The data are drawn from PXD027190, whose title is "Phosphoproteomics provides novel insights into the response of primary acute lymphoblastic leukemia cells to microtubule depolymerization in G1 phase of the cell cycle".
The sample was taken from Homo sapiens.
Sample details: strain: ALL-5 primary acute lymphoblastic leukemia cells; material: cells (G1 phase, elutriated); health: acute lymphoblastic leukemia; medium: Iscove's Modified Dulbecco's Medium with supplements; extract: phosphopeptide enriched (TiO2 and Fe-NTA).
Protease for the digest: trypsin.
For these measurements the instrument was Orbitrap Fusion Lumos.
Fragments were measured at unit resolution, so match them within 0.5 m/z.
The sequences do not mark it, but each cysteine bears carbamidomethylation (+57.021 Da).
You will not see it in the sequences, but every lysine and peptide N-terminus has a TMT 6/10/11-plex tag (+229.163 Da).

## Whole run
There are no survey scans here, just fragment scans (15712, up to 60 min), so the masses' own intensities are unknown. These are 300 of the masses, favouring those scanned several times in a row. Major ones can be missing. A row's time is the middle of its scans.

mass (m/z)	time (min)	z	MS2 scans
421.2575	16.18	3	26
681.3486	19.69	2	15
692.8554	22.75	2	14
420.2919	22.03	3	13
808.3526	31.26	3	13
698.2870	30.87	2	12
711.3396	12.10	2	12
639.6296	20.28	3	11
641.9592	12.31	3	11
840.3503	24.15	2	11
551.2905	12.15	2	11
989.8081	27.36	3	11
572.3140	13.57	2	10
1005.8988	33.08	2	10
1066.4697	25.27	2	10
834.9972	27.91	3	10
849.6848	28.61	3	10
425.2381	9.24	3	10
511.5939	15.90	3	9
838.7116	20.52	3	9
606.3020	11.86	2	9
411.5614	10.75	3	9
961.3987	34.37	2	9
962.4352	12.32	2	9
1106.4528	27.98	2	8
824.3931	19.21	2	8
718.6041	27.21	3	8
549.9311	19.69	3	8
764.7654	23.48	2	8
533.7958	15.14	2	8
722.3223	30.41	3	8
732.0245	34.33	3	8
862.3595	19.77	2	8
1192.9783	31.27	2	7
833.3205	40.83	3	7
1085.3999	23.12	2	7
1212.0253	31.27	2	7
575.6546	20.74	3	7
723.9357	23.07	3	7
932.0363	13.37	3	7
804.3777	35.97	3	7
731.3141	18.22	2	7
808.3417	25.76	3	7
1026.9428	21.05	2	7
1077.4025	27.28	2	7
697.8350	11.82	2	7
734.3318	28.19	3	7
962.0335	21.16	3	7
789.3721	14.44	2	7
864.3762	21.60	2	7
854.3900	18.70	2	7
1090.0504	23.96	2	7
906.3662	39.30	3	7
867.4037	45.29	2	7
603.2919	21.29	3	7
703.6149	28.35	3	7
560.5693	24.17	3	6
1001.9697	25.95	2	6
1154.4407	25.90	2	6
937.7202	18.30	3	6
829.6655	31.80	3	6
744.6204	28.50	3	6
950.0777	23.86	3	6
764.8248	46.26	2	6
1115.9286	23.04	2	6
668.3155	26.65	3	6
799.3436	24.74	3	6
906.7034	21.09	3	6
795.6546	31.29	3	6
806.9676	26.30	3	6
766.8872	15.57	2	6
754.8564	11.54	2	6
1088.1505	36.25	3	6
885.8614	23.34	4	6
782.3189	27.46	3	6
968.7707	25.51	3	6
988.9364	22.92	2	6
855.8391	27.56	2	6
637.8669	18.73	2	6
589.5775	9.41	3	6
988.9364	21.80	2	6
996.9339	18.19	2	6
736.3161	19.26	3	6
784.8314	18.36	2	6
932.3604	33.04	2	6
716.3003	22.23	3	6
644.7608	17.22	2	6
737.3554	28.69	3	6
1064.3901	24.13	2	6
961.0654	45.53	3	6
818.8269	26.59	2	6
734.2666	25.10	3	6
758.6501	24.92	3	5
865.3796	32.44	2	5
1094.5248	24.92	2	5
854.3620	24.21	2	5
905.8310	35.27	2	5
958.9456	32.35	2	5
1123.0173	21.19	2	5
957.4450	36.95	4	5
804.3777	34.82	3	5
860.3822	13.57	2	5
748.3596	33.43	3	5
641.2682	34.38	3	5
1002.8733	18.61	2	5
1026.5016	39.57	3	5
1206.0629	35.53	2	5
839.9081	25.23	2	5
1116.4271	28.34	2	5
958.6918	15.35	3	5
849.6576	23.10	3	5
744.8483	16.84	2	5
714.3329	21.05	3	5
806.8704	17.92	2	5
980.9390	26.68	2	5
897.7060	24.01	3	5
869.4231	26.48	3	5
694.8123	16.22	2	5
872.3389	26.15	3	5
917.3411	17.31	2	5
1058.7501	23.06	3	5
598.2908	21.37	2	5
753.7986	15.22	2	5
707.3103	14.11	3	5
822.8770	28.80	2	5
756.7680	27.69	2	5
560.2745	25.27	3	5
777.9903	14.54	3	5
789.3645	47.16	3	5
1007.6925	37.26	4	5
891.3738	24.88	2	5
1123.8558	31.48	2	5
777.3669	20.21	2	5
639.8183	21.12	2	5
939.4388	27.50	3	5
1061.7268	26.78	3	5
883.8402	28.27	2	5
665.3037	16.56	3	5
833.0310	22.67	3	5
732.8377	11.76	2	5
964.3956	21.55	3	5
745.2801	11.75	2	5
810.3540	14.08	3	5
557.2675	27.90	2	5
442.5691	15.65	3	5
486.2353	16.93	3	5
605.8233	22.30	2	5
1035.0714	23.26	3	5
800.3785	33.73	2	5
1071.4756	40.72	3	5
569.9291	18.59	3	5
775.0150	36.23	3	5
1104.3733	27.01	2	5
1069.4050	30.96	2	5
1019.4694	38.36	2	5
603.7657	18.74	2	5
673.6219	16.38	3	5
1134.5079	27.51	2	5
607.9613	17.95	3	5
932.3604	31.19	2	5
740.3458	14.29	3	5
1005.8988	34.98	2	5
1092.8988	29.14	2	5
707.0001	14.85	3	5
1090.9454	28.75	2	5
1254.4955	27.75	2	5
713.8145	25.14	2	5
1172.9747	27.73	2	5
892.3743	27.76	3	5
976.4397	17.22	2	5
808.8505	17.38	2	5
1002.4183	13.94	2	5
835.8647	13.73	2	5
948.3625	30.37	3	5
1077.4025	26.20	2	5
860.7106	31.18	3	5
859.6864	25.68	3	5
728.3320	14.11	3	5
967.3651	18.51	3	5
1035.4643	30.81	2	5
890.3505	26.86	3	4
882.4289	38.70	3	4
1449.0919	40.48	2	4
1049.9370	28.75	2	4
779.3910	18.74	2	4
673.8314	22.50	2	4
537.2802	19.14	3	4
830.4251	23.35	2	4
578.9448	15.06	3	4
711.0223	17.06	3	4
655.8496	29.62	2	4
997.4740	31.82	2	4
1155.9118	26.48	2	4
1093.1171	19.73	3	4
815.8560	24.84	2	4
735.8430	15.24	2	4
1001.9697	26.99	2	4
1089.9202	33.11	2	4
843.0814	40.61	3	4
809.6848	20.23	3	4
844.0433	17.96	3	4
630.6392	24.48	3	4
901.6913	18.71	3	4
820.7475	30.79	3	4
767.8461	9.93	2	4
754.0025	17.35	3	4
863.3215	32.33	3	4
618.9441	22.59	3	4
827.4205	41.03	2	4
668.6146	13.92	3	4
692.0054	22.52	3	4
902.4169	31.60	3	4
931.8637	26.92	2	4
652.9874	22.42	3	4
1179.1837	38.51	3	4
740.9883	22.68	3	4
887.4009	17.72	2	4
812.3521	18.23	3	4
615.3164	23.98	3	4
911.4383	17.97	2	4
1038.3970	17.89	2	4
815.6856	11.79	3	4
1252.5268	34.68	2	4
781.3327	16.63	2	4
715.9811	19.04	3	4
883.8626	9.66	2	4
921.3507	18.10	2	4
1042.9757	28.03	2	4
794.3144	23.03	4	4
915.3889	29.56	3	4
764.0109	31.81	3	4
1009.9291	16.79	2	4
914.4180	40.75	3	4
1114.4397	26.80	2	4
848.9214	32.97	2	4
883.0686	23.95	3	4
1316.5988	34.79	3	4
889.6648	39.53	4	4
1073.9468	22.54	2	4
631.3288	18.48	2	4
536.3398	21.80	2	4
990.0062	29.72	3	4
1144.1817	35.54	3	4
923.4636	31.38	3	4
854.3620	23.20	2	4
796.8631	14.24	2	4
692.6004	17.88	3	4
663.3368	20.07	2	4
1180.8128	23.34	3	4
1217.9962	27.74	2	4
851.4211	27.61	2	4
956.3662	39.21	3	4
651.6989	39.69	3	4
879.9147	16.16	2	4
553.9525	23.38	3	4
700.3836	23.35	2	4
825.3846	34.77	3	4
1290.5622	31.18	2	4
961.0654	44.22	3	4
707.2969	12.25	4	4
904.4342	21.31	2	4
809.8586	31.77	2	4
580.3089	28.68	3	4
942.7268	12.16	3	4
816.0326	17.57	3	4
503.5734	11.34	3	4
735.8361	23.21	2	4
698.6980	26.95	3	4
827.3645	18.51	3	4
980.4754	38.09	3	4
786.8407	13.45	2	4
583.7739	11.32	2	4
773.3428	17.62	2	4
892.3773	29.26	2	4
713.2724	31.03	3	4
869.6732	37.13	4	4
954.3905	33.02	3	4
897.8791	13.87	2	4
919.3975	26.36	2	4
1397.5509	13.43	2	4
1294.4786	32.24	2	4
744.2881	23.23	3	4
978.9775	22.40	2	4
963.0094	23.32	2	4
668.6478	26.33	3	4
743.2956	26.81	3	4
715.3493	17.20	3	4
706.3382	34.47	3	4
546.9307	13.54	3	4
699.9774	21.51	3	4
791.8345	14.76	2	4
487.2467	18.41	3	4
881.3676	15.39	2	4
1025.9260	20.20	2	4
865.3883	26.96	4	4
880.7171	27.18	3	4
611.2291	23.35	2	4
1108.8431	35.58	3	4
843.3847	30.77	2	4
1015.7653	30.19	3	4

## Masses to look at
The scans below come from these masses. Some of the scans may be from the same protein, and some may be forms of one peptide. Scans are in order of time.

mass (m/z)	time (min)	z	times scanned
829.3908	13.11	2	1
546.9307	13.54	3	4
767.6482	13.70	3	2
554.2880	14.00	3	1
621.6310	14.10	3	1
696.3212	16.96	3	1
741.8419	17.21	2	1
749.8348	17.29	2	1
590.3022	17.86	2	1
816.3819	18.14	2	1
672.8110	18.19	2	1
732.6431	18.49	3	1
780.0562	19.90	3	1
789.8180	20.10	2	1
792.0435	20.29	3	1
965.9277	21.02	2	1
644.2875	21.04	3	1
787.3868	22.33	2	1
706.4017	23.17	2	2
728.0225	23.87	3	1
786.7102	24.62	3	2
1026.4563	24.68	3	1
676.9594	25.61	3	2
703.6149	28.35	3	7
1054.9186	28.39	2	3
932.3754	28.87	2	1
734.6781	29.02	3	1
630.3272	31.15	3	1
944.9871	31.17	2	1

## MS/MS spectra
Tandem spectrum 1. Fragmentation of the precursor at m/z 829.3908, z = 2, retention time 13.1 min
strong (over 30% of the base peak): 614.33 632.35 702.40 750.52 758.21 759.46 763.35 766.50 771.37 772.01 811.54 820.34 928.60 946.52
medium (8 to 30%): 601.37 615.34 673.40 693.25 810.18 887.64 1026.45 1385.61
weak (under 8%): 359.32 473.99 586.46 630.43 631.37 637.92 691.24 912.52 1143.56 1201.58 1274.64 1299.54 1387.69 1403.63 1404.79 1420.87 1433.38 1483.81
What each peak is: b1+ 359.32, y11-H3PO4++ 601.37, y5+ 632.35, b4+ 673.40, b11-H3PO4++ 693.25, precursor-H2O++ 820.34, y8-H3PO4+ 887.64, b7-H3PO4+ 928.60, b7+ 1026.45, b9-H3PO4+ 1143.56, y11-H3PO4+ 1201.58, y11+ 1299.54, b11-H3PO4+ 1385.61, b11+ 1483.81
Match: EGTRS(+79.97)ADNTLER (0.80); or EGT(+79.97)RSADNTLER (0.05)
Localization is not certain.

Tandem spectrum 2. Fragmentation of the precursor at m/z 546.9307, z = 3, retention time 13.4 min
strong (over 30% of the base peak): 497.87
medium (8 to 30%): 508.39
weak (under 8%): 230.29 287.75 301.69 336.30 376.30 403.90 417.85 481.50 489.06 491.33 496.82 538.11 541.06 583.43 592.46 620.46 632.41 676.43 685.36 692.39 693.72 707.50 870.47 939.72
What each peak is: b4-H3PO4++ 336.30, y1+ 376.30, b5-H3PO4++ 417.85, y2+ 491.33, precursor-H2O+++ 541.06, b8-H3PO4++ 583.43, y3+ 620.46, y4+ 707.50, y5+ 870.47
Match: RSES(+79.97)YSEDK (0.65); or RS(+79.97)ESYSEDK (0.35)
Localization is not certain.

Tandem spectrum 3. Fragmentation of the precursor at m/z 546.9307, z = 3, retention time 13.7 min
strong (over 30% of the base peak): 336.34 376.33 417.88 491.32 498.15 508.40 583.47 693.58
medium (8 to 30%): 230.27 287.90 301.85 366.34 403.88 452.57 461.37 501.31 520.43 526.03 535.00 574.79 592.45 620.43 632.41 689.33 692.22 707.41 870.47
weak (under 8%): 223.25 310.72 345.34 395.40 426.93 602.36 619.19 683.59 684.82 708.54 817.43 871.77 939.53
What each peak is: b3++ 301.85, y3++ 310.72, b4-H3PO4++ 336.34, y4-H2O++ 345.34, y1+ 376.33, b5-H3PO4++ 417.88, y5-H2O++ 426.93, b6-H3PO4++ 461.37, y2+ 491.32, b6-H2O++ 501.31, b7-H3PO4++ 526.03, y7-H3PO4++ 535.00, b7++ or y7-H2O++ 574.79, b8-H3PO4++ 583.47, y3+ 620.43, b8++ 632.41, y4+ 707.41, y4+ iso1 708.54, y5+ 870.47, y6-H3PO4+ 939.53
Match: RSES(+79.97)YSEDK (0.75); or RS(+79.97)ESYSEDK (0.20)
Localization is not certain.

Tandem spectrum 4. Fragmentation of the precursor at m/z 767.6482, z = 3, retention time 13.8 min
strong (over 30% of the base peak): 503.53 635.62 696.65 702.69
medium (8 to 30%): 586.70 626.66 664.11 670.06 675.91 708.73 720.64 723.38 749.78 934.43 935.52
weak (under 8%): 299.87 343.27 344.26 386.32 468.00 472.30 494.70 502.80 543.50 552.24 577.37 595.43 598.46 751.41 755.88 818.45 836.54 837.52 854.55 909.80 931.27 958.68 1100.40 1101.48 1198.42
What each peak is: b3++ 299.87, y3+ 343.27, b1+ 386.32, y8++ 468.00, y4+ 472.30, b8-H3PO4++ 503.53, b3+ 598.46, b10-H3PO4++ 635.62, y12-H2O++ 702.69, y6-NH3+ 723.38, y8-H3PO4+ 836.54, b15-H3PO4++ 931.27, y8+ 934.43, y8+ iso1 935.52, y17++ 958.68, y10-H3PO4+ 1100.40, y9+ 1101.48, y10+ 1198.42
Match: RPDHSGGS(+79.97)PS(+79.97)PPTS(+79.97)EPAR (0.60); or RPDHSGGS(+79.97)PS(+79.97)PPT(+79.97)SEPAR (0.30); or RPDHS(+79.97)GGSPS(+79.97)PPTS(+79.97)EPAR (0.05)
Localization is not certain.

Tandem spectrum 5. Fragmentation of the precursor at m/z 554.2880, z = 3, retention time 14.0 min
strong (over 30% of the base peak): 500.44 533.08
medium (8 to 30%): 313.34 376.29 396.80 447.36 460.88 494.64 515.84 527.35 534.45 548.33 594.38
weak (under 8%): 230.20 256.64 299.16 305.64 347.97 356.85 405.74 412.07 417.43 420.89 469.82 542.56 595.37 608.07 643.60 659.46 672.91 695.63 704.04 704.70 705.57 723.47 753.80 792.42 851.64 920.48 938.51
What each peak is: b3-H3PO4++ 256.64, b4-H3PO4++ 313.34, y1+ 376.29, b5-H2O++ 396.80, b5++ 405.74, y5-H2O++ 417.43, b6-H3PO4++ 420.89, y2+ 447.36, b6-H2O++ or y6-H2O++ 460.88, b7++ 534.45, precursor-H2O+++ 548.33, y3+ 594.38, y3+ iso1 595.37, b8++ 608.07, b9++ 643.60, y5+ 851.64
Match: RGS(+79.97)LSQEM(+15.99)AK (0.95)

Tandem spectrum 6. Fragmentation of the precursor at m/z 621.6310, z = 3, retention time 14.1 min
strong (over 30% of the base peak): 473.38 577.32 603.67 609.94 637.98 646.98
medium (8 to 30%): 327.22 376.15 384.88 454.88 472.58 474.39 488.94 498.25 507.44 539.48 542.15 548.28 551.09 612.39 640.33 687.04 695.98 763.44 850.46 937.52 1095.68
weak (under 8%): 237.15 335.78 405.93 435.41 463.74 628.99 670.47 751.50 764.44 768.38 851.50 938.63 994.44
What each peak is: y2++ 237.15, y4-H3PO4++ 335.78, y4++ 384.88, y5++ 435.41, y6-H2O++ 454.88, y6++ 463.74, y2+ 473.38, y2+ iso1 474.39, b8-H2O++ 488.94, y7++ 507.44, b9-H2O++ 539.48, b9++ 548.28, y8++ 551.09, b10-H2O++ 603.67, b10++ 612.39, y3+ 640.33, b11-H3PO4++ 646.98, y4-H3PO4+ 670.47, b11-H2O++ 687.04, b11++ 695.98, y4-NH3+ 751.50, b5+ 763.44, b5+ iso1 764.44, y4+ 768.38, b6+ 850.46, b7+ 937.52, b7+ iso1 938.63, b8+ 994.44, b9+ 1095.68
Match: TDSTESSGTQS(+79.97)PK (0.99)

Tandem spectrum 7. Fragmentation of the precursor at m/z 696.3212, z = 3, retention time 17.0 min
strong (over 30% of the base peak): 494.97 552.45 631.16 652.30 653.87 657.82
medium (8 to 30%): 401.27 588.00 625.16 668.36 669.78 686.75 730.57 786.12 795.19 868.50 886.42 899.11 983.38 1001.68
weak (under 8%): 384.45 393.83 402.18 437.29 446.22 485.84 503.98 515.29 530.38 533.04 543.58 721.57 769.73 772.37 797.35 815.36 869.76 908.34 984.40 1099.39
What each peak is: b5++ 393.83, y3+ 401.27, y3+ iso1 402.18, b6++ 437.29, b7++ 494.97, y4+ 530.38, b8++ 552.45, b9++ 588.00, b10++ 652.30, b12-H3PO4++ 730.57, b13-H3PO4++ 795.19, y7-H3PO4+ 815.36, y8-H3PO4+ 886.42, b15-H3PO4++ 908.34, y9+ 1099.39
Match: RSLTVSDDAESS(+79.97)EPER (0.80); or RSLTVSDDAES(+79.97)SEPER (0.20)
Localization is not certain.

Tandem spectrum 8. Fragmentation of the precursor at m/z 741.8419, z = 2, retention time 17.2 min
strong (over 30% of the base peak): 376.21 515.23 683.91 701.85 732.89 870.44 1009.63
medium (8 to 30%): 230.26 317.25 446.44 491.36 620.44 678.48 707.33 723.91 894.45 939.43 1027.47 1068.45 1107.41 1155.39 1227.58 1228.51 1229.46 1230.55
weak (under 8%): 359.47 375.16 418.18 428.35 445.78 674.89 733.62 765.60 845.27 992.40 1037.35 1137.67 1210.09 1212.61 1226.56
What each peak is: b1+ 317.25, y1+ 376.21, a2+ 418.18, b2-H2O+ 428.35, b2+ 446.44, y2+ 491.36, b3-H3PO4+ 515.23, y3+ 620.44, b4-H3PO4+ 678.48, y4+ 707.33, precursor-H2O++ 732.89, b5-H3PO4+ 765.60, b5-H2O+ 845.27, y5+ 870.44, b6-H3PO4+ 894.45, y6-H3PO4+ 939.43, b6+ 992.40, b7-H3PO4+ 1009.63, y6+ 1037.35, y7-H3PO4+ 1068.45, b7+ 1107.41
Match: SES(+79.97)YSEDK (0.99)

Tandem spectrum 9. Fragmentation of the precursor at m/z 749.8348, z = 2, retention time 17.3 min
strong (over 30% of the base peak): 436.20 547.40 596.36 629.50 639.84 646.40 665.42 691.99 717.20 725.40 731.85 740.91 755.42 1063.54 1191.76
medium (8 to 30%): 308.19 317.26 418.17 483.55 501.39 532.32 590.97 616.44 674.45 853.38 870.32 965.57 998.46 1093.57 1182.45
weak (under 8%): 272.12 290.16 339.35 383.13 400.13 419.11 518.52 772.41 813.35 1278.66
What each peak is: y3-H2O+ 290.16, y3+ 308.19, b1+ 317.26, y4-H2O+ 418.17, y4+ 436.20, b3+ 501.39, y5-NH3+ 532.32, b4+ 629.50, y6+ 646.40, precursor-H2O++ 740.91, b6-H3PO4+ 755.42, y8-H3PO4+ 772.41, y7+ 813.35, b6+ or y8-NH3+ 853.38, y8+ 870.32, b8-H3PO4+ 965.57, y9+ 998.46, b8+ 1063.54, b9-H3PO4+ 1093.57, y11+ 1182.45, b9+ 1191.76, b10+ 1278.66
Match: SPSQGS(+79.97)PIQSSD (0.99)

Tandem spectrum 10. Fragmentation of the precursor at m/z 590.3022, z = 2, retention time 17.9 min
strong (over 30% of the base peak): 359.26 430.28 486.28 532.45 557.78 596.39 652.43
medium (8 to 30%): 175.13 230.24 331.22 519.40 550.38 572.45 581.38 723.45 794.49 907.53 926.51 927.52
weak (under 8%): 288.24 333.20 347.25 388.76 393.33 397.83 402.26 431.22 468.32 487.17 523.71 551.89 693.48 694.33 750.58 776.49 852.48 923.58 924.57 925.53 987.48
What each peak is: y1+ 175.13, y2+ 288.24, a1+ 331.22, b1+ 359.26, a2+ 402.26, b2+ 430.28, b2+ iso1 431.22, y4-H2O+ 468.32, y4+ 486.28, y4+ iso1 487.17, precursor-H2O++ 581.38, b4-H3PO4+ 596.39, y6-H3PO4+ 652.43, b5-H3PO4+ 693.48, b4+ 694.33, y7-H3PO4+ 723.45, b6-H3PO4+ 794.49, b7-H3PO4+ 907.53, b7-H2O+ 987.48
Match: EAPS(+79.97)PTLR (0.99)

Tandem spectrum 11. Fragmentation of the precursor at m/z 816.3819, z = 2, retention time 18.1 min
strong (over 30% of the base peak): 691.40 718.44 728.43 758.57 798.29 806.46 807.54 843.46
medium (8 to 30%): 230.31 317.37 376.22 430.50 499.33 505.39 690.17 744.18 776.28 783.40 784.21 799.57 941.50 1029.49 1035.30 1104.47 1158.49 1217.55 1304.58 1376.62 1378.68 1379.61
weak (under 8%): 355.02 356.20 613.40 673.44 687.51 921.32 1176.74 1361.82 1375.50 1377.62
What each peak is: b1+ 317.37, y1+ 376.22, b2+ 430.50, b3-H3PO4+ 499.33, y2+ 505.39, b4-H3PO4+ 613.40, y4-H2O+ 673.44, y4+ 691.40, b5-H3PO4+ 728.43, y5+ 806.46, b6-H3PO4+ 843.46, y6+ 921.32, b6+ 941.50, b8-H3PO4+ 1029.49, y7+ 1035.30, y8-H3PO4+ 1104.47, b9-H3PO4+ 1158.49, y9-H3PO4+ 1217.55
Match: SIS(+79.97)NDDGEEK (0.95)

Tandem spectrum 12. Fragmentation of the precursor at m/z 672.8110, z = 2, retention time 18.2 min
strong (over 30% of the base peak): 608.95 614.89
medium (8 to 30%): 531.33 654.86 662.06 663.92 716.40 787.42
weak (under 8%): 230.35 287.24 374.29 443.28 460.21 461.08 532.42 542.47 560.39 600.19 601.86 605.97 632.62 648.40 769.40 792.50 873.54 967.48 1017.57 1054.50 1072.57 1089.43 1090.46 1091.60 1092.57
What each peak is: y4-NH3+ 443.28, y4+ 460.21, y4+ iso1 461.08, y5+ 531.33, b3+ 560.39, y6-H3PO4+ 600.19, precursor-H2O++ 663.92, b5-H3PO4+ 716.40, b6-H3PO4+ 787.42, y8-H3PO4+ 873.54, b9-H3PO4+ 1072.57
Match: GSWSS(+79.97)APTSR (0.80); or GSWS(+79.97)SAPTSR (0.20)
Localization is not certain.

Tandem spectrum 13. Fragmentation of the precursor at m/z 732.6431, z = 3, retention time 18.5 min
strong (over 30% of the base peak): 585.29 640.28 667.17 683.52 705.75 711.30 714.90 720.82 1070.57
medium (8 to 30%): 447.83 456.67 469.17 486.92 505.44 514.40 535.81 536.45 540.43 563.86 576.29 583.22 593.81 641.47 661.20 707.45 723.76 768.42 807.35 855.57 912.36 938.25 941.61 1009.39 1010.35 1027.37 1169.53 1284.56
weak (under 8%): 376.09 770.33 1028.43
What each peak is: y8++ 456.67, y3+ 469.17, y9-H2O++ 505.44, y9++ 514.40, b9-H3PO4++ 536.45, b4-H3PO4+ 540.43, y10++ 563.86, b9-H2O++ 576.29, y4+ 583.22, b9++ 585.29, b10-H3PO4++ 593.81, y5+ 640.28, y5+ iso1 641.47, b12-H2O++ 705.75, b12++ 714.90, y6+ 768.42, b14++ 807.35, b15-H2O++ 855.57, y8+ 912.36, b16++ 938.25, y9-H2O+ 1009.39, y9+ 1027.37, y9+ iso1 1028.43, b8+ 1070.57, b9+ 1169.53, b10+ 1284.56
Match: AGS(+79.97)ISSEEVDGSQGNM(+15.99)M(+15.99)R (0.55); or AGSIS(+79.97)SEEVDGSQGNM(+15.99)M(+15.99)R (0.25); or AGSISS(+79.97)EEVDGSQGNM(+15.99)M(+15.99)R (0.15)
Localization is not certain.

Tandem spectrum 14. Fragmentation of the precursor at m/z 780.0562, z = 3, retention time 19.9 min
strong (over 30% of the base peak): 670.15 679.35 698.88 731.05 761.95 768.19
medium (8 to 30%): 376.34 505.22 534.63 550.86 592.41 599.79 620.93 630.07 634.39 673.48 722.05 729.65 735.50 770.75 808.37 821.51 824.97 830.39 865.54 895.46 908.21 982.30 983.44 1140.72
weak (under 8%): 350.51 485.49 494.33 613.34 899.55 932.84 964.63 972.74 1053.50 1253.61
What each peak is: b5-H3PO4++ 350.51, y1+ 376.34, b8-H3PO4++ 494.33, y2+ 505.22, b9-H3PO4++ 550.86, y3+ 592.41, b9++ 599.79, b4-H3PO4+ 613.34, b11-H3PO4++ 630.07, b10-H2O++ 634.39, b11-H2O++ 670.15, b12-H3PO4++ 673.48, y4+ 679.35, y13-H2O++ 761.95, y13++ 770.75, y5+ 808.37, b14-H2O++ 821.51, b15-H3PO4++ 824.97, b14++ 830.39, y6+ 895.46, b17-H3PO4++ 932.84, y7-H2O+ 964.63, y7+ or b17++ 982.30, y8+ 1053.50, y9+ 1140.72, y10+ 1253.61
Match: RTGS(+79.97)SSSILSASSESSEK (0.35); or RTGSS(+79.97)SSILSASSESSEK (0.30); or RTGSSS(+79.97)SILSASSESSEK (0.10); or RTGSSSS(+79.97)ILSASSESSEK (0.10)
Localization is not certain.

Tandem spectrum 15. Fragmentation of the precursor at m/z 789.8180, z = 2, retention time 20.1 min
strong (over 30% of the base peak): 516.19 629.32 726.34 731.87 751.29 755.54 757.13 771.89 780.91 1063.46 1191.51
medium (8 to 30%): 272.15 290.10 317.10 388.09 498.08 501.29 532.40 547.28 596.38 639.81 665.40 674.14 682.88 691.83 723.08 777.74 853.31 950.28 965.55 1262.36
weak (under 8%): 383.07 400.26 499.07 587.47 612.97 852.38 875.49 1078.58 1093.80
Against scan 9, the neutral mass is about 79.97 Da heavier. The peaks in common include scan 9's b1+, b3+, b4+, b8+ and b9+. Moved by the same mass: that scan's y3+ to 388.09, y4+ to 516.19, y6+ to 726.34, y8+ to 950.28, y11+ to 1262.36.
What each peak is: y3-H3PO4+ 290.10, b1+ 317.10, y3+ 388.09, y4-H2O+ 498.08, b3+ 501.29, y4+ 516.19, b4+ 629.32, y6+ 726.34, precursor-H2O++ 780.91, b6+ 853.31, y8+ 950.28, b8-H3PO4+ 965.55, b8+ 1063.46, b9+ 1191.51, y11+ 1262.36
Match: SPSQGS(+79.97)PIQSS(+79.97)D (0.90)

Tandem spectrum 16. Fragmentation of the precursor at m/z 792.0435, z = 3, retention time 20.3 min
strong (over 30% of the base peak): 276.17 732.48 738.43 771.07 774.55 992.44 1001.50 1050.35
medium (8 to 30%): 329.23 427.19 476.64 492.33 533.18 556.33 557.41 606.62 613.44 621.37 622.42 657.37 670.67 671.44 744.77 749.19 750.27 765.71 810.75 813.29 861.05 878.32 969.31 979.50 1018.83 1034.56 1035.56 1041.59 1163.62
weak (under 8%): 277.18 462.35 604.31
What each peak is: y2+ 276.17, b4-H3PO4++ 329.23, b6-H3PO4++ or b5++ 427.19, b6++ 476.64, y4+ 492.33, b7++ 533.18, b3-H2O+ 556.33, y5-NH3+ 604.31, b8++ 606.62, y5+ 621.37, b4-H3PO4+ 657.37, b9++ 670.67, b4-NH3+ 738.43, b11++ 749.19, y6+ 750.27, y14++ 810.75, b12++ 813.29, y7+ 878.32, b15++ 992.44, y9+ 1034.56, y9+ iso1 1035.56, b16++ 1050.35, y10+ 1163.62
Match: RTST(+79.97)PVIM(+15.99)EGVQEETDTR (0.70); or RTS(+79.97)TPVIM(+15.99)EGVQEETDTR (0.20); or RT(+79.97)STPVIM(+15.99)EGVQEETDTR (0.05)
Localization is not certain.

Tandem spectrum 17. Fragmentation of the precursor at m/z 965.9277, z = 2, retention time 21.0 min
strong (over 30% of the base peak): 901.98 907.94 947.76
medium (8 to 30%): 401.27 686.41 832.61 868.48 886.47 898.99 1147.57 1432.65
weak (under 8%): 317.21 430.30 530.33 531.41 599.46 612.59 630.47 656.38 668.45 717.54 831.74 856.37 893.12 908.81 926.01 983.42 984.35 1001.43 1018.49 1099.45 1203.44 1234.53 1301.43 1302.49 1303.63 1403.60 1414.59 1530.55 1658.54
What each peak is: b1+ 317.21, y3+ 401.27, b2+ 430.30, y4+ 530.33, b3+ 531.41, y5-H3PO4+ 599.46, b4-H2O+ 612.59, b4+ 630.47, y6-H3PO4+ 686.41, b5+ 717.54, b6+ 832.61, y8-H3PO4+ 886.47, b7+ 947.76, y8+ 984.35, y9-H3PO4+ 1001.43, b8+ 1018.49, y9+ 1099.45, b9+ 1147.57, y11-H3PO4+ 1203.44, y11+ 1301.43, b11-H3PO4+ 1303.63, y13-H3PO4+ 1403.60, b12-H3PO4+ 1432.65
Match: SLTVSDDAESS(+79.97)EPER (0.95)

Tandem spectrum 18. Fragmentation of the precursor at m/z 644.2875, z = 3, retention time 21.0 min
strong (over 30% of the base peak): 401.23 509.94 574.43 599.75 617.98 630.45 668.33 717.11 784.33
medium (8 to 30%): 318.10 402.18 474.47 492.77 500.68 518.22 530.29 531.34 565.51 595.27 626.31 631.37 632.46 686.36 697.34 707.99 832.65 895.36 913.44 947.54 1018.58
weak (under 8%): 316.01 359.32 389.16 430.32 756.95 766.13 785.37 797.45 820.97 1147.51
Same neutral mass as scan 17, at another charge and at about the same time. The peaks in common include scan 17's b2+, b4+, b6+, b7+, b8+, b9+, y3+ and y4+.
What each peak is: b5++ 359.32, y3+ 401.23, y3+ iso1 402.18, b2+ 430.32, b7++ 474.47, y8++ 492.77, b8++ 509.94, y4+ 530.29, b9-H2O++ 565.51, b9++ 574.43, b10++ 617.98, b4+ 630.45, b4+ iso1 631.37, y6-H3PO4+ 686.36, y5+ 697.34, b12-H3PO4++ 717.11, b12-H2O++ 756.95, y6+ 784.33, y6+ iso1 785.37, b6+ 832.65, y7-H2O+ 895.36, y7+ 913.44, b7+ 947.54, b8+ 1018.58, b9+ 1147.51
Match: SLTVSDDAESS(+79.97)EPER (0.90); or SLTVSDDAES(+79.97)SEPER (0.10)
Localization is not certain.

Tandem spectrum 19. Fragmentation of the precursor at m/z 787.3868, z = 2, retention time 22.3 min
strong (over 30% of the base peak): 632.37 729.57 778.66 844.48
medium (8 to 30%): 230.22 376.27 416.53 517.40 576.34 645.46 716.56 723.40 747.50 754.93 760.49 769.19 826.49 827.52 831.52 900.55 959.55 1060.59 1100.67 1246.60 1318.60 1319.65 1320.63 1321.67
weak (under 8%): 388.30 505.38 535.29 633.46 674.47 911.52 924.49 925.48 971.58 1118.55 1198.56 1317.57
What each peak is: y1+ 376.27, a1+ 388.30, b1+ 416.53, y2+ 505.38, b2+ 517.40, y3+ 576.34, b3+ 632.37, b3+ iso1 633.46, y4-H3PO4+ 645.46, y5-H3PO4+ 716.56, b4+ 760.49, precursor-H2O++ 778.66, b5+ 831.52, y6-H3PO4+ 844.48, b6-H3PO4+ 900.55, y6-H2O+ 924.49, y6-NH3+ 925.48, y7-H3PO4+ 959.55, b7-H3PO4+ 971.58, y8-H3PO4+ 1060.59, b8-H3PO4+ 1100.67, b8+ 1198.56
Match: WTDQAS(+79.97)AEK (0.99)

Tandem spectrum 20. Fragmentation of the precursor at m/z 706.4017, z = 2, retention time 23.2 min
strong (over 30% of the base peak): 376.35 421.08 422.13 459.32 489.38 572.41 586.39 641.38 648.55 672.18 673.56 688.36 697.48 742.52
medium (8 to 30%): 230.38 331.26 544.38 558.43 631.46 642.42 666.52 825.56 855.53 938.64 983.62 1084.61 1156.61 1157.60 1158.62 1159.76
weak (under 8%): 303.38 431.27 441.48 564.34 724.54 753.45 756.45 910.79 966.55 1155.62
What each peak is: a1+ 303.38, b1+ 331.26, y1+ 376.35, y5++ 421.08, a2+ 431.27, b2-H2O+ 441.48, b2+ 459.32, y2+ 489.38, a3+ 544.38, y3-H2O+ 558.43, b3+ 572.41, b4-H3PO4+ 641.38, b4-H3PO4+ iso1 642.42, y4+ 673.56, precursor-H2O++ 697.48, y5-H3PO4+ 742.52, b6-H3PO4+ 825.56, y6-H3PO4+ 855.53, b7-H3PO4+ 938.64, y7-H3PO4+ 983.62
Match: TQLS(+79.97)PSIK (0.75); or TQLSPS(+79.97)IK (0.25)
Localization is not certain.

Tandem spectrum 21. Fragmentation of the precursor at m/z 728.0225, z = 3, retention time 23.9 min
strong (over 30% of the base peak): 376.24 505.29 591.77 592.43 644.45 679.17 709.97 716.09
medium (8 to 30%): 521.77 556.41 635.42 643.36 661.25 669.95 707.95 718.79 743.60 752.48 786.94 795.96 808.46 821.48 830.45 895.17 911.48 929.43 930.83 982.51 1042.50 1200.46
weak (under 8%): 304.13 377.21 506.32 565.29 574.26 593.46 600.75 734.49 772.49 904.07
What each peak is: y1+ 376.24, y1+ iso1 377.21, y2+ 505.29, y2+ iso1 506.32, b8++ 521.77, b9-H2O++ 556.41, b9++ 565.29, y3-H2O+ 574.26, b10-H2O++ 591.77, y3+ 592.43, y3+ iso1 593.46, b10++ 600.75, b11-H2O++ 635.42, b11++ 644.45, b13-H2O++ 743.60, b13++ 752.48, b14-H2O++ 786.94, b14++ 795.96, y5+ 808.46, b15-H2O++ 830.45, b16-H2O++ 895.17, b16++ 904.07, b7-H2O+ 911.48, b7+ 929.43, y7+ 982.51, b8+ 1042.50, b10+ 1200.46
Match: TGSSS(+79.97)SILSASSESSEK (0.30); or TGSS(+79.97)SSILSASSESSEK (0.30); or TGS(+79.97)SSSILSASSESSEK (0.25); or TGSSSS(+79.97)ILSASSESSEK (0.05)
Localization is not certain.

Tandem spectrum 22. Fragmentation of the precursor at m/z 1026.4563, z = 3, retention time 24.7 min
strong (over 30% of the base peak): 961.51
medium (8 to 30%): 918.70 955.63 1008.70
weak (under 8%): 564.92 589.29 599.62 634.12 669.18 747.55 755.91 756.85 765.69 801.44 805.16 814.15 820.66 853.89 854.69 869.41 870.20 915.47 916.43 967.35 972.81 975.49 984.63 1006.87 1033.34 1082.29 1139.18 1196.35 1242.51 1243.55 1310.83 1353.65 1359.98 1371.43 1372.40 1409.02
What each peak is: y5+ 589.29, b6-H3PO4++ 599.62, b8-H3PO4++ 747.55, y7+ 801.44, b9-H3PO4++ 805.16, b9++ 853.89, b10-H3PO4++ 869.41, y8+ 915.47, y8+ iso1 916.43, b10++ 918.70, b16-H3PO4++ 1196.35, y11+ 1242.51, y11+ iso1 1243.55, y12+ 1371.43
Match: KQHYLS(+79.97)S(+79.97)EDEPDDNPDVLDSR (0.60); or KQHY(+79.97)LSS(+79.97)EDEPDDNPDVLDSR (0.20); or KQHY(+79.97)LS(+79.97)SEDEPDDNPDVLDSR (0.20)
Localization is not certain.

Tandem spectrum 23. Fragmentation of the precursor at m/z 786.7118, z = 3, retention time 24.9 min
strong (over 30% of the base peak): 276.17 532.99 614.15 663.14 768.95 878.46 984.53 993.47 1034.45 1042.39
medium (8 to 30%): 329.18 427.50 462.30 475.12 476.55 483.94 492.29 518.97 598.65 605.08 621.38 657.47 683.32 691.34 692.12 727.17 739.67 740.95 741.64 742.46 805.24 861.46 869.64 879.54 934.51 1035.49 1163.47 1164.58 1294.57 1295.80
What each peak is: y2+ 276.17, b4-H3PO4++ 329.18, b6-H3PO4++ 427.50, b6++ 476.55, b7-H3PO4++ 483.94, y4+ 492.29, b7++ 532.99, b8++ 598.65, b9-H3PO4++ 614.15, y5+ 621.38, b4-H3PO4+ 657.47, b9++ 663.14, b10++ 691.34, b11-H3PO4++ 692.12, b11++ 740.95, b12++ 805.24, b13++ 869.64, y7+ 878.46, y7+ iso1 879.54, b15++ 984.53, b16-H3PO4++ 993.47, y9+ 1034.45, y9+ iso1 1035.49, b16++ 1042.39, y10+ 1163.47, y10+ iso1 1164.58, y11+ 1294.57
Match: RTST(+79.97)PVIMEGVQEETDTR (0.55); or RTS(+79.97)TPVIMEGVQEETDTR (0.35); or RT(+79.97)STPVIMEGVQEETDTR (0.10)
Localization is not certain.

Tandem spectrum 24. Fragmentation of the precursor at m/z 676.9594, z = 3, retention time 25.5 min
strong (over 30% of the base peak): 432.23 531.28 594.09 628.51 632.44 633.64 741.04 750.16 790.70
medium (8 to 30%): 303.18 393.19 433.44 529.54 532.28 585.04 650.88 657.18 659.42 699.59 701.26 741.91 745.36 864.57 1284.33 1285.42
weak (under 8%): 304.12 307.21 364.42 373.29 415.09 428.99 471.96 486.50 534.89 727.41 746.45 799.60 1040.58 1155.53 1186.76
What each peak is: y2+ 303.18, y6++ 373.29, b1+ 393.19, y3-NH3+ 415.09, y3+ 432.23, b7-H3PO4++ 529.54, y4+ 531.28, y4+ iso1 532.28, b8-H3PO4++ 594.09, y5+ 632.44, y5+ iso1 633.64, b9++ 699.59, b10-H3PO4++ 701.26, y6-H2O+ 727.41, b10-H2O++ 741.04, y6+ 745.36, y6+ iso1 746.45, b10++ or b11-H3PO4++ 750.16, b11++ 799.60, b7+ 1155.53, b8+ 1284.33, b8+ iso1 1285.42
Match: YYS(+79.97)DSDDELTVEQR (0.55); or YYSDS(+79.97)DDELTVEQR (0.35)
Localization is not certain.

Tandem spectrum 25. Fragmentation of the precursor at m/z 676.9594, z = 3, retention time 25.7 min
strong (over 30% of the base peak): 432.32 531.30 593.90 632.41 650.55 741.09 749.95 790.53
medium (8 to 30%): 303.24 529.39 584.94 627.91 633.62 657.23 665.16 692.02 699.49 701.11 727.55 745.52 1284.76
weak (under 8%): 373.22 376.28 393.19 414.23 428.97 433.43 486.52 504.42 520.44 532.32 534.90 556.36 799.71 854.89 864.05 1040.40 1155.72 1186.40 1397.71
What each peak is: y2+ 303.24, y6++ 373.22, b1+ 393.19, y7-H2O++ 428.97, y3+ 432.32, y3+ iso1 433.43, y8-H2O++ 486.52, b7-H3PO4++ 529.39, y4+ 531.30, y4+ iso1 532.32, b2+ 556.36, b8-H3PO4++ 593.90, y5+ 632.41, b9-H3PO4++ 650.55, b9++ 699.49, b10-H3PO4++ 701.11, y6-H2O+ 727.55, b10-H2O++ 741.09, y6+ 745.52, b10++ 749.95, b11-H2O++ 790.53, b12-H2O++ 854.89, b12++ 864.05, b6+ 1040.40, b9+ 1397.71
Match: YYS(+79.97)DSDDELTVEQR (0.60); or YYSDS(+79.97)DDELTVEQR (0.40)
Localization is not certain.

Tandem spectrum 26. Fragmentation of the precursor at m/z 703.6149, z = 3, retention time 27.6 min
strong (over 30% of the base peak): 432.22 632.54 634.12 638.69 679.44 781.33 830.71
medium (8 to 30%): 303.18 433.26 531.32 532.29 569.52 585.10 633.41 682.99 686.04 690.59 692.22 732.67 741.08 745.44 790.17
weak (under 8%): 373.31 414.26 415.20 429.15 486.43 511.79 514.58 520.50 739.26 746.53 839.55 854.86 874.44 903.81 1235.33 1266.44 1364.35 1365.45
What each peak is: y2+ 303.18, y6++ 373.31, y3-H2O+ 414.26, y3+ 432.22, y3+ iso1 433.26, y8-H2O++ 486.43, b6-H3PO4++ 511.79, y4+ 531.32, y4+ iso1 532.29, b7-H3PO4++ 569.52, y5+ 632.54, y5+ iso1 633.41, b8-H3PO4++ 634.12, b8++ 682.99, b9-H3PO4++ 690.59, b9++ 739.26, b10-H3PO4++ 741.08, y6+ 745.44, y6+ iso1 746.53, b10++ or b11-H3PO4++ 790.17, b11++ 839.55, b12-H3PO4++ 854.86, y7+ 874.44, b12++ 903.81, b7+ 1235.33, b8-H3PO4+ 1266.44, b8+ 1364.35, b8+ iso1 1365.45
Match: YYS(+79.97)DS(+79.97)DDELTVEQR (0.35); or Y(+79.97)YSDS(+79.97)DDELTVEQR (0.15); or Y(+79.97)YS(+79.97)DSDDELTVEQR (0.15); or YY(+79.97)SDS(+79.97)DDELTVEQR (0.15)
Localization is not certain.

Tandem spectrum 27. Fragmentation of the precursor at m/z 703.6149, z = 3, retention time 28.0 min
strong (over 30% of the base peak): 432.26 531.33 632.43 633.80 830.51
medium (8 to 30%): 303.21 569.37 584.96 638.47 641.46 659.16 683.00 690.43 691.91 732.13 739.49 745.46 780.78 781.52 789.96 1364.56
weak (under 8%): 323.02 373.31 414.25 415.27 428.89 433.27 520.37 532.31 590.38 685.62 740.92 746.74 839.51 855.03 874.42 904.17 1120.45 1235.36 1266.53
What each peak is: y2+ 303.21, y6++ 373.31, y3-H2O+ 414.25, y7-H2O++ 428.89, y3+ 432.26, y3+ iso1 433.27, y4+ 531.33, y4+ iso1 532.31, b7-H3PO4++ 569.37, y5+ 632.43, b8-H3PO4++ 633.80, b8++ 683.00, b9-H3PO4++ 690.43, b9++ 739.49, b10-H3PO4++ 740.92, y6+ 745.46, b10-H2O++ 780.78, b10++ 789.96, b11-H2O++ 830.51, b11++ 839.51, b12-H3PO4++ 855.03, y7+ 874.42, b12++ 904.17, b6+ 1120.45, b7+ 1235.36, b8-H3PO4+ 1266.53, b8+ 1364.56
Match: Y(+79.97)YS(+79.97)DSDDELTVEQR (0.35); or Y(+79.97)YSDS(+79.97)DDELTVEQR (0.25); or YYS(+79.97)DS(+79.97)DDELTVEQR (0.20); or YY(+79.97)S(+79.97)DSDDELTVEQR (0.10)
Localization is not certain.

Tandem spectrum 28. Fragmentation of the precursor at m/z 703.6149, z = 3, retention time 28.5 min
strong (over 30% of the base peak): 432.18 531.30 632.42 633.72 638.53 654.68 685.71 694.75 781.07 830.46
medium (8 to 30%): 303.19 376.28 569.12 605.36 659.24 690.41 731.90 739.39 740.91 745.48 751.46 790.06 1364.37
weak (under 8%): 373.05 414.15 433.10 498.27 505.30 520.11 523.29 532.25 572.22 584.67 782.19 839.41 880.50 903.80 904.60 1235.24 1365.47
What each peak is: y2+ 303.19, y3-H2O+ 414.15, y3+ 432.18, y3+ iso1 433.10, y4+ 531.30, y4+ iso1 532.25, b7-H3PO4++ 569.12, y5+ 632.42, b8-H3PO4++ 633.72, b9-H3PO4++ 690.41, b9++ 739.39, b10-H3PO4++ 740.91, y6+ 745.48, b10-H2O++ 781.07, b10++ 790.06, b11-H2O++ 830.46, b11++ 839.41, b12++ 903.80, b8+ 1364.37, b8+ iso1 1365.47
Match: YYS(+79.97)DS(+79.97)DDELTVEQR (0.30); or Y(+79.97)YSDS(+79.97)DDELTVEQR (0.20); or Y(+79.97)YS(+79.97)DSDDELTVEQR (0.20); or YY(+79.97)SDS(+79.97)DDELTVEQR (0.10)
Localization is not certain.

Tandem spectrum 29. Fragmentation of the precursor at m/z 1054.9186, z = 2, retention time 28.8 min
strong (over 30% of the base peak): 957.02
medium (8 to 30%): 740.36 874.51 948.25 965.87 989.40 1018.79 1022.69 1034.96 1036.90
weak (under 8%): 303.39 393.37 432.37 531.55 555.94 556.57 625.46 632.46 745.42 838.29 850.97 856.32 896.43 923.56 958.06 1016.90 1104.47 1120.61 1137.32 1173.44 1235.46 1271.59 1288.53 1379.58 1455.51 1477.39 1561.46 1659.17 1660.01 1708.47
What each peak is: y2+ 303.39, b1+ 393.37, y3+ 432.37, y4+ 531.55, b2+ 556.57, b3-H3PO4+ 625.46, y5+ 632.46, b4-H3PO4+ 740.36, y6+ 745.42, b4+ 838.29, y7-H2O+ 856.32, y7+ 874.51, y8+ 989.40, b6-H3PO4+ 1022.69, y9+ 1104.47, b6+ 1120.61, b7-H3PO4+ 1137.32, y10-H3PO4+ 1173.44, b7+ 1235.46, y10+ 1271.59, y11-H3PO4+ 1288.53, b9-H3PO4+ 1379.58, y12-H3PO4+ 1455.51, b9+ 1477.39
Match: YYS(+79.97)DS(+79.97)DDELTVEQR (0.99)

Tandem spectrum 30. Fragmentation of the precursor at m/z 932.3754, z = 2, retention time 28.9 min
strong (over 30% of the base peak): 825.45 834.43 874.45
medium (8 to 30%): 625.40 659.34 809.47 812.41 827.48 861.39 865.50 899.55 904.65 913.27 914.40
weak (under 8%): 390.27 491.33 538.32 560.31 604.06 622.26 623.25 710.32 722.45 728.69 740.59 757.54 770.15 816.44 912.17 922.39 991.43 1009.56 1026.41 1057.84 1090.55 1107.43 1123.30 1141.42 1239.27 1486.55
What each peak is: b1+ 390.27, b2+ 491.33, y4+ 538.32, b3-H3PO4+ 560.31, y5+ 625.40, b4-H3PO4+ 659.34, y6-H2O+ 722.45, y6+ 740.59, b4+ 757.54, a5+ 816.44, b5-NH3+ 827.48, b6-H3PO4+ 913.27, y8-H3PO4+ 922.39, y9-H3PO4+ 1009.56, b7-H3PO4+ 1026.41, y9+ 1107.43, b8-H3PO4+ 1141.42
Match: CTS(+79.97)VSS(+79.97)LDSFESR (0.60); or CTS(+79.97)VS(+79.97)SLDSFESR (0.20)
Localization is not certain.

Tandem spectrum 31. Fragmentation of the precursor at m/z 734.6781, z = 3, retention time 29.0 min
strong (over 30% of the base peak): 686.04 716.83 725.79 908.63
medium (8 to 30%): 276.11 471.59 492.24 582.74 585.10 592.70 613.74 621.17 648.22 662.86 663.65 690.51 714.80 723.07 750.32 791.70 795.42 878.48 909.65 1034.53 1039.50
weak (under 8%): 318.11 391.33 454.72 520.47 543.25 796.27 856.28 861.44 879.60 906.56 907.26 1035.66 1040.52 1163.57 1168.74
What each peak is: y2+ 276.11, y3+ 391.33, b6++ 454.72, y4+ 492.24, y10++ 582.74, b8++ 585.10, b9++ or b10-H3PO4++ 613.74, y5+ 621.17, y11++ 648.22, b10++ 662.86, y6+ 750.32, b12++ 791.70, b5+ 795.42, b5+ iso1 796.27, b13++ 856.28, y7-NH3+ 861.44, y7+ 878.48, y7+ iso1 879.60, b14++ 906.56, b6+ 908.63, b6+ iso1 909.65, y9+ 1034.53, y9+ iso1 1035.66, b7+ 1039.50, b7+ iso1 1040.52, y10+ 1163.57, b8+ 1168.74
Match: TST(+79.97)PVIMEGVQEETDTR (0.55); or TS(+79.97)TPVIMEGVQEETDTR (0.35); or T(+79.97)STPVIMEGVQEETDTR (0.05)
Localization is not certain.

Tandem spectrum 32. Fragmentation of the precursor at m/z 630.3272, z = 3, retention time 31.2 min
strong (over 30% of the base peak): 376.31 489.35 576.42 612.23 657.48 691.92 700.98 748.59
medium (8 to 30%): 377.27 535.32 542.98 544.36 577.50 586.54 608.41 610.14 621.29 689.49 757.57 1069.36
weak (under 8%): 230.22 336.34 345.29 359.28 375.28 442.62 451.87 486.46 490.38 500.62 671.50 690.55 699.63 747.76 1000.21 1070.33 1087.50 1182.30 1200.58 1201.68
What each peak is: y4++ 345.29, y1+ 376.31, y1+ iso1 377.27, b7-H3PO4++ 451.87, y2+ 489.35, y2+ iso1 490.38, b7++ 500.62, b8-H2O++ 535.32, b8++ 544.36, y3+ 576.42, y3+ iso1 577.50, b10-H3PO4++ 608.41, b10++ 657.48, y4-H2O+ 671.50, y4+ 689.49, y4+ iso1 690.55, b11-H2O++ 691.92, b11++ 700.98, b12-H2O++ 748.59, b12++ or y12-H2O++ 757.57, b8-H2O+ 1069.36, b8-H2O+ iso1 1070.33, b8+ 1087.50, b9+ 1200.58, b9+ iso1 1201.68
Match: QASS(+79.97)DSDSILSLK (0.35); or QAS(+79.97)SDSDSILSLK (0.30); or QASSDS(+79.97)DSILSLK (0.30)
Localization is not certain.

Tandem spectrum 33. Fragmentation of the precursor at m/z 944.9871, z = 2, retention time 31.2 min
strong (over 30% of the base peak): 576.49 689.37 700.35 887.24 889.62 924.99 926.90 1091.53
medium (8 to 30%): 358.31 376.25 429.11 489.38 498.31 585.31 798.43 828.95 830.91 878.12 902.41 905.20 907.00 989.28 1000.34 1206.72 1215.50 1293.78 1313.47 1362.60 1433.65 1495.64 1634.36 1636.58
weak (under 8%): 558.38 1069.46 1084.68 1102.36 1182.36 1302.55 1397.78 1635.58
What each peak is: b1+ 358.31, y1+ 376.25, b2+ 429.11, y2+ 489.38, b3-H3PO4+ 498.31, y3-H2O+ 558.38, y3+ 576.49, b4-H3PO4+ 585.31, y4+ 689.37, b5-H3PO4+ 700.35, b5+ 798.43, y6+ 889.62, b7-H3PO4+ 902.41, b8-H3PO4+ 989.28, b7+ 1000.34, b8-H2O+ 1069.46, y8+ 1091.53, b9-H3PO4+ 1102.36, b9-H2O+ 1182.36, y9+ 1206.72, b10-H3PO4+ 1215.50, y10+ 1293.78, b11-H3PO4+ 1302.55, b10+ 1313.47, y11-H3PO4+ 1362.60, y12-H3PO4+ 1433.65, b12-H2O+ 1495.64
Match: QAS(+79.97)SDSDSILSLK (0.85); or QASS(+79.97)DSDSILSLK (0.10)
Localization is not certain.

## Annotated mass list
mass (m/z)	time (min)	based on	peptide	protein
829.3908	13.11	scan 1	EGTRS(+79.97)ADNTLER (site uncertain)	MAGI1
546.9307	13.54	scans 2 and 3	RSES(+79.97)YSEDK (site uncertain)	BOD1L1
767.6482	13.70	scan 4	RPDHSGGS(+79.97)PS(+79.97)PPTS(+79.97)EPAR (site uncertain)	SNIP1
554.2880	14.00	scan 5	RGS(+79.97)LSQEM(+15.99)AK	BOD1L1
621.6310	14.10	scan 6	TDSTESSGTQS(+79.97)PK	APC
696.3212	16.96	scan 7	RSLTVSDDAESS(+79.97)EPER (site uncertain)	BOD1L1
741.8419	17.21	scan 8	SES(+79.97)YSEDK	BOD1L1
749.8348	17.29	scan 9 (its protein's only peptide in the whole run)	SPSQGS(+79.97)PIQSSD	TBRG1 (rests on one peptide)
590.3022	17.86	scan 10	EAPS(+79.97)PTLR	APC
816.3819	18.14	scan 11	SIS(+79.97)NDDGEEK	BOD1L1
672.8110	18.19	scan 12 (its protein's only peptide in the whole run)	GSWSS(+79.97)APTSR (site uncertain)	PLEKHG2 (rests on one peptide)
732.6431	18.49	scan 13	AGS(+79.97)ISSEEVDGSQGNM(+15.99)M(+15.99)R (site uncertain)	BOD1L1
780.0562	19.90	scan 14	RTGS(+79.97)SSSILSASSESSEK (site uncertain)	APC
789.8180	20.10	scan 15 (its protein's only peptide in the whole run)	SPSQGS(+79.97)PIQSS(+79.97)D	TBRG1 (rests on one peptide)
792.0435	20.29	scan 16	RTST(+79.97)PVIM(+15.99)EGVQEETDTR (site uncertain)	BOD1L1
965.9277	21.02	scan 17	SLTVSDDAESS(+79.97)EPER	BOD1L1
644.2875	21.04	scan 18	SLTVSDDAESS(+79.97)EPER (site uncertain)	BOD1L1
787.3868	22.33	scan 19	WTDQAS(+79.97)AEK	BOD1L1
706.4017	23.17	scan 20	TQLS(+79.97)PSIK (site uncertain)	BOD1L1
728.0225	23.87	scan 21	TGSSS(+79.97)SILSASSESSEK (site uncertain)	APC
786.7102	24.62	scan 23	RTST(+79.97)PVIMEGVQEETDTR (site uncertain)	BOD1L1
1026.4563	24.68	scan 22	KQHYLS(+79.97)S(+79.97)EDEPDDNPDVLDSR (site uncertain)	BOD1L1
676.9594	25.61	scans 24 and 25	YYS(+79.97)DSDDELTVEQR (site uncertain)	BOD1L1
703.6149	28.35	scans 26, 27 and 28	Y(+79.97)YS(+79.97)DSDDELTVEQR (site uncertain)	BOD1L1
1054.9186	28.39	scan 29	YYS(+79.97)DS(+79.97)DDELTVEQR	BOD1L1
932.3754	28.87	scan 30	CTS(+79.97)VSS(+79.97)LDSFESR (site uncertain)	APC
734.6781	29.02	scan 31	TST(+79.97)PVIMEGVQEETDTR (site uncertain)	BOD1L1
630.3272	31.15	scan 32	QASS(+79.97)DSDSILSLK (site uncertain)	APC
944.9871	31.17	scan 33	QAS(+79.97)SDSDSILSLK (site uncertain)	APC

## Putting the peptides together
- Scans 2, 3, 5, 7, 8, 11, 13, 16, 17, 18, 19, 20, 22, 23, 24, 25, 27, 29 and 31: 13 peptides of Biorientation of chromosomes in cell division protein 1-like 1 (BOD1L1, Q8NFC6). These scans cover residues 480-493, 657-674, 867-875, 1075-1084, 1699-1716, 2613-2621, 2774-2794, 2930-2939, 2953-2968 and 3016-3023 of its 3051 residues. Scans 26 and 28 may belong here too.
- Scans 6, 10, 14, 21, 30, 32 and 33: 6 peptides of Adenomatous polyposis coli protein (APC, P25054). These scans cover residues 1387-1399, 2127-2139, 2446-2453, 2566-2583 and 2820-2832 of its 2843 residues.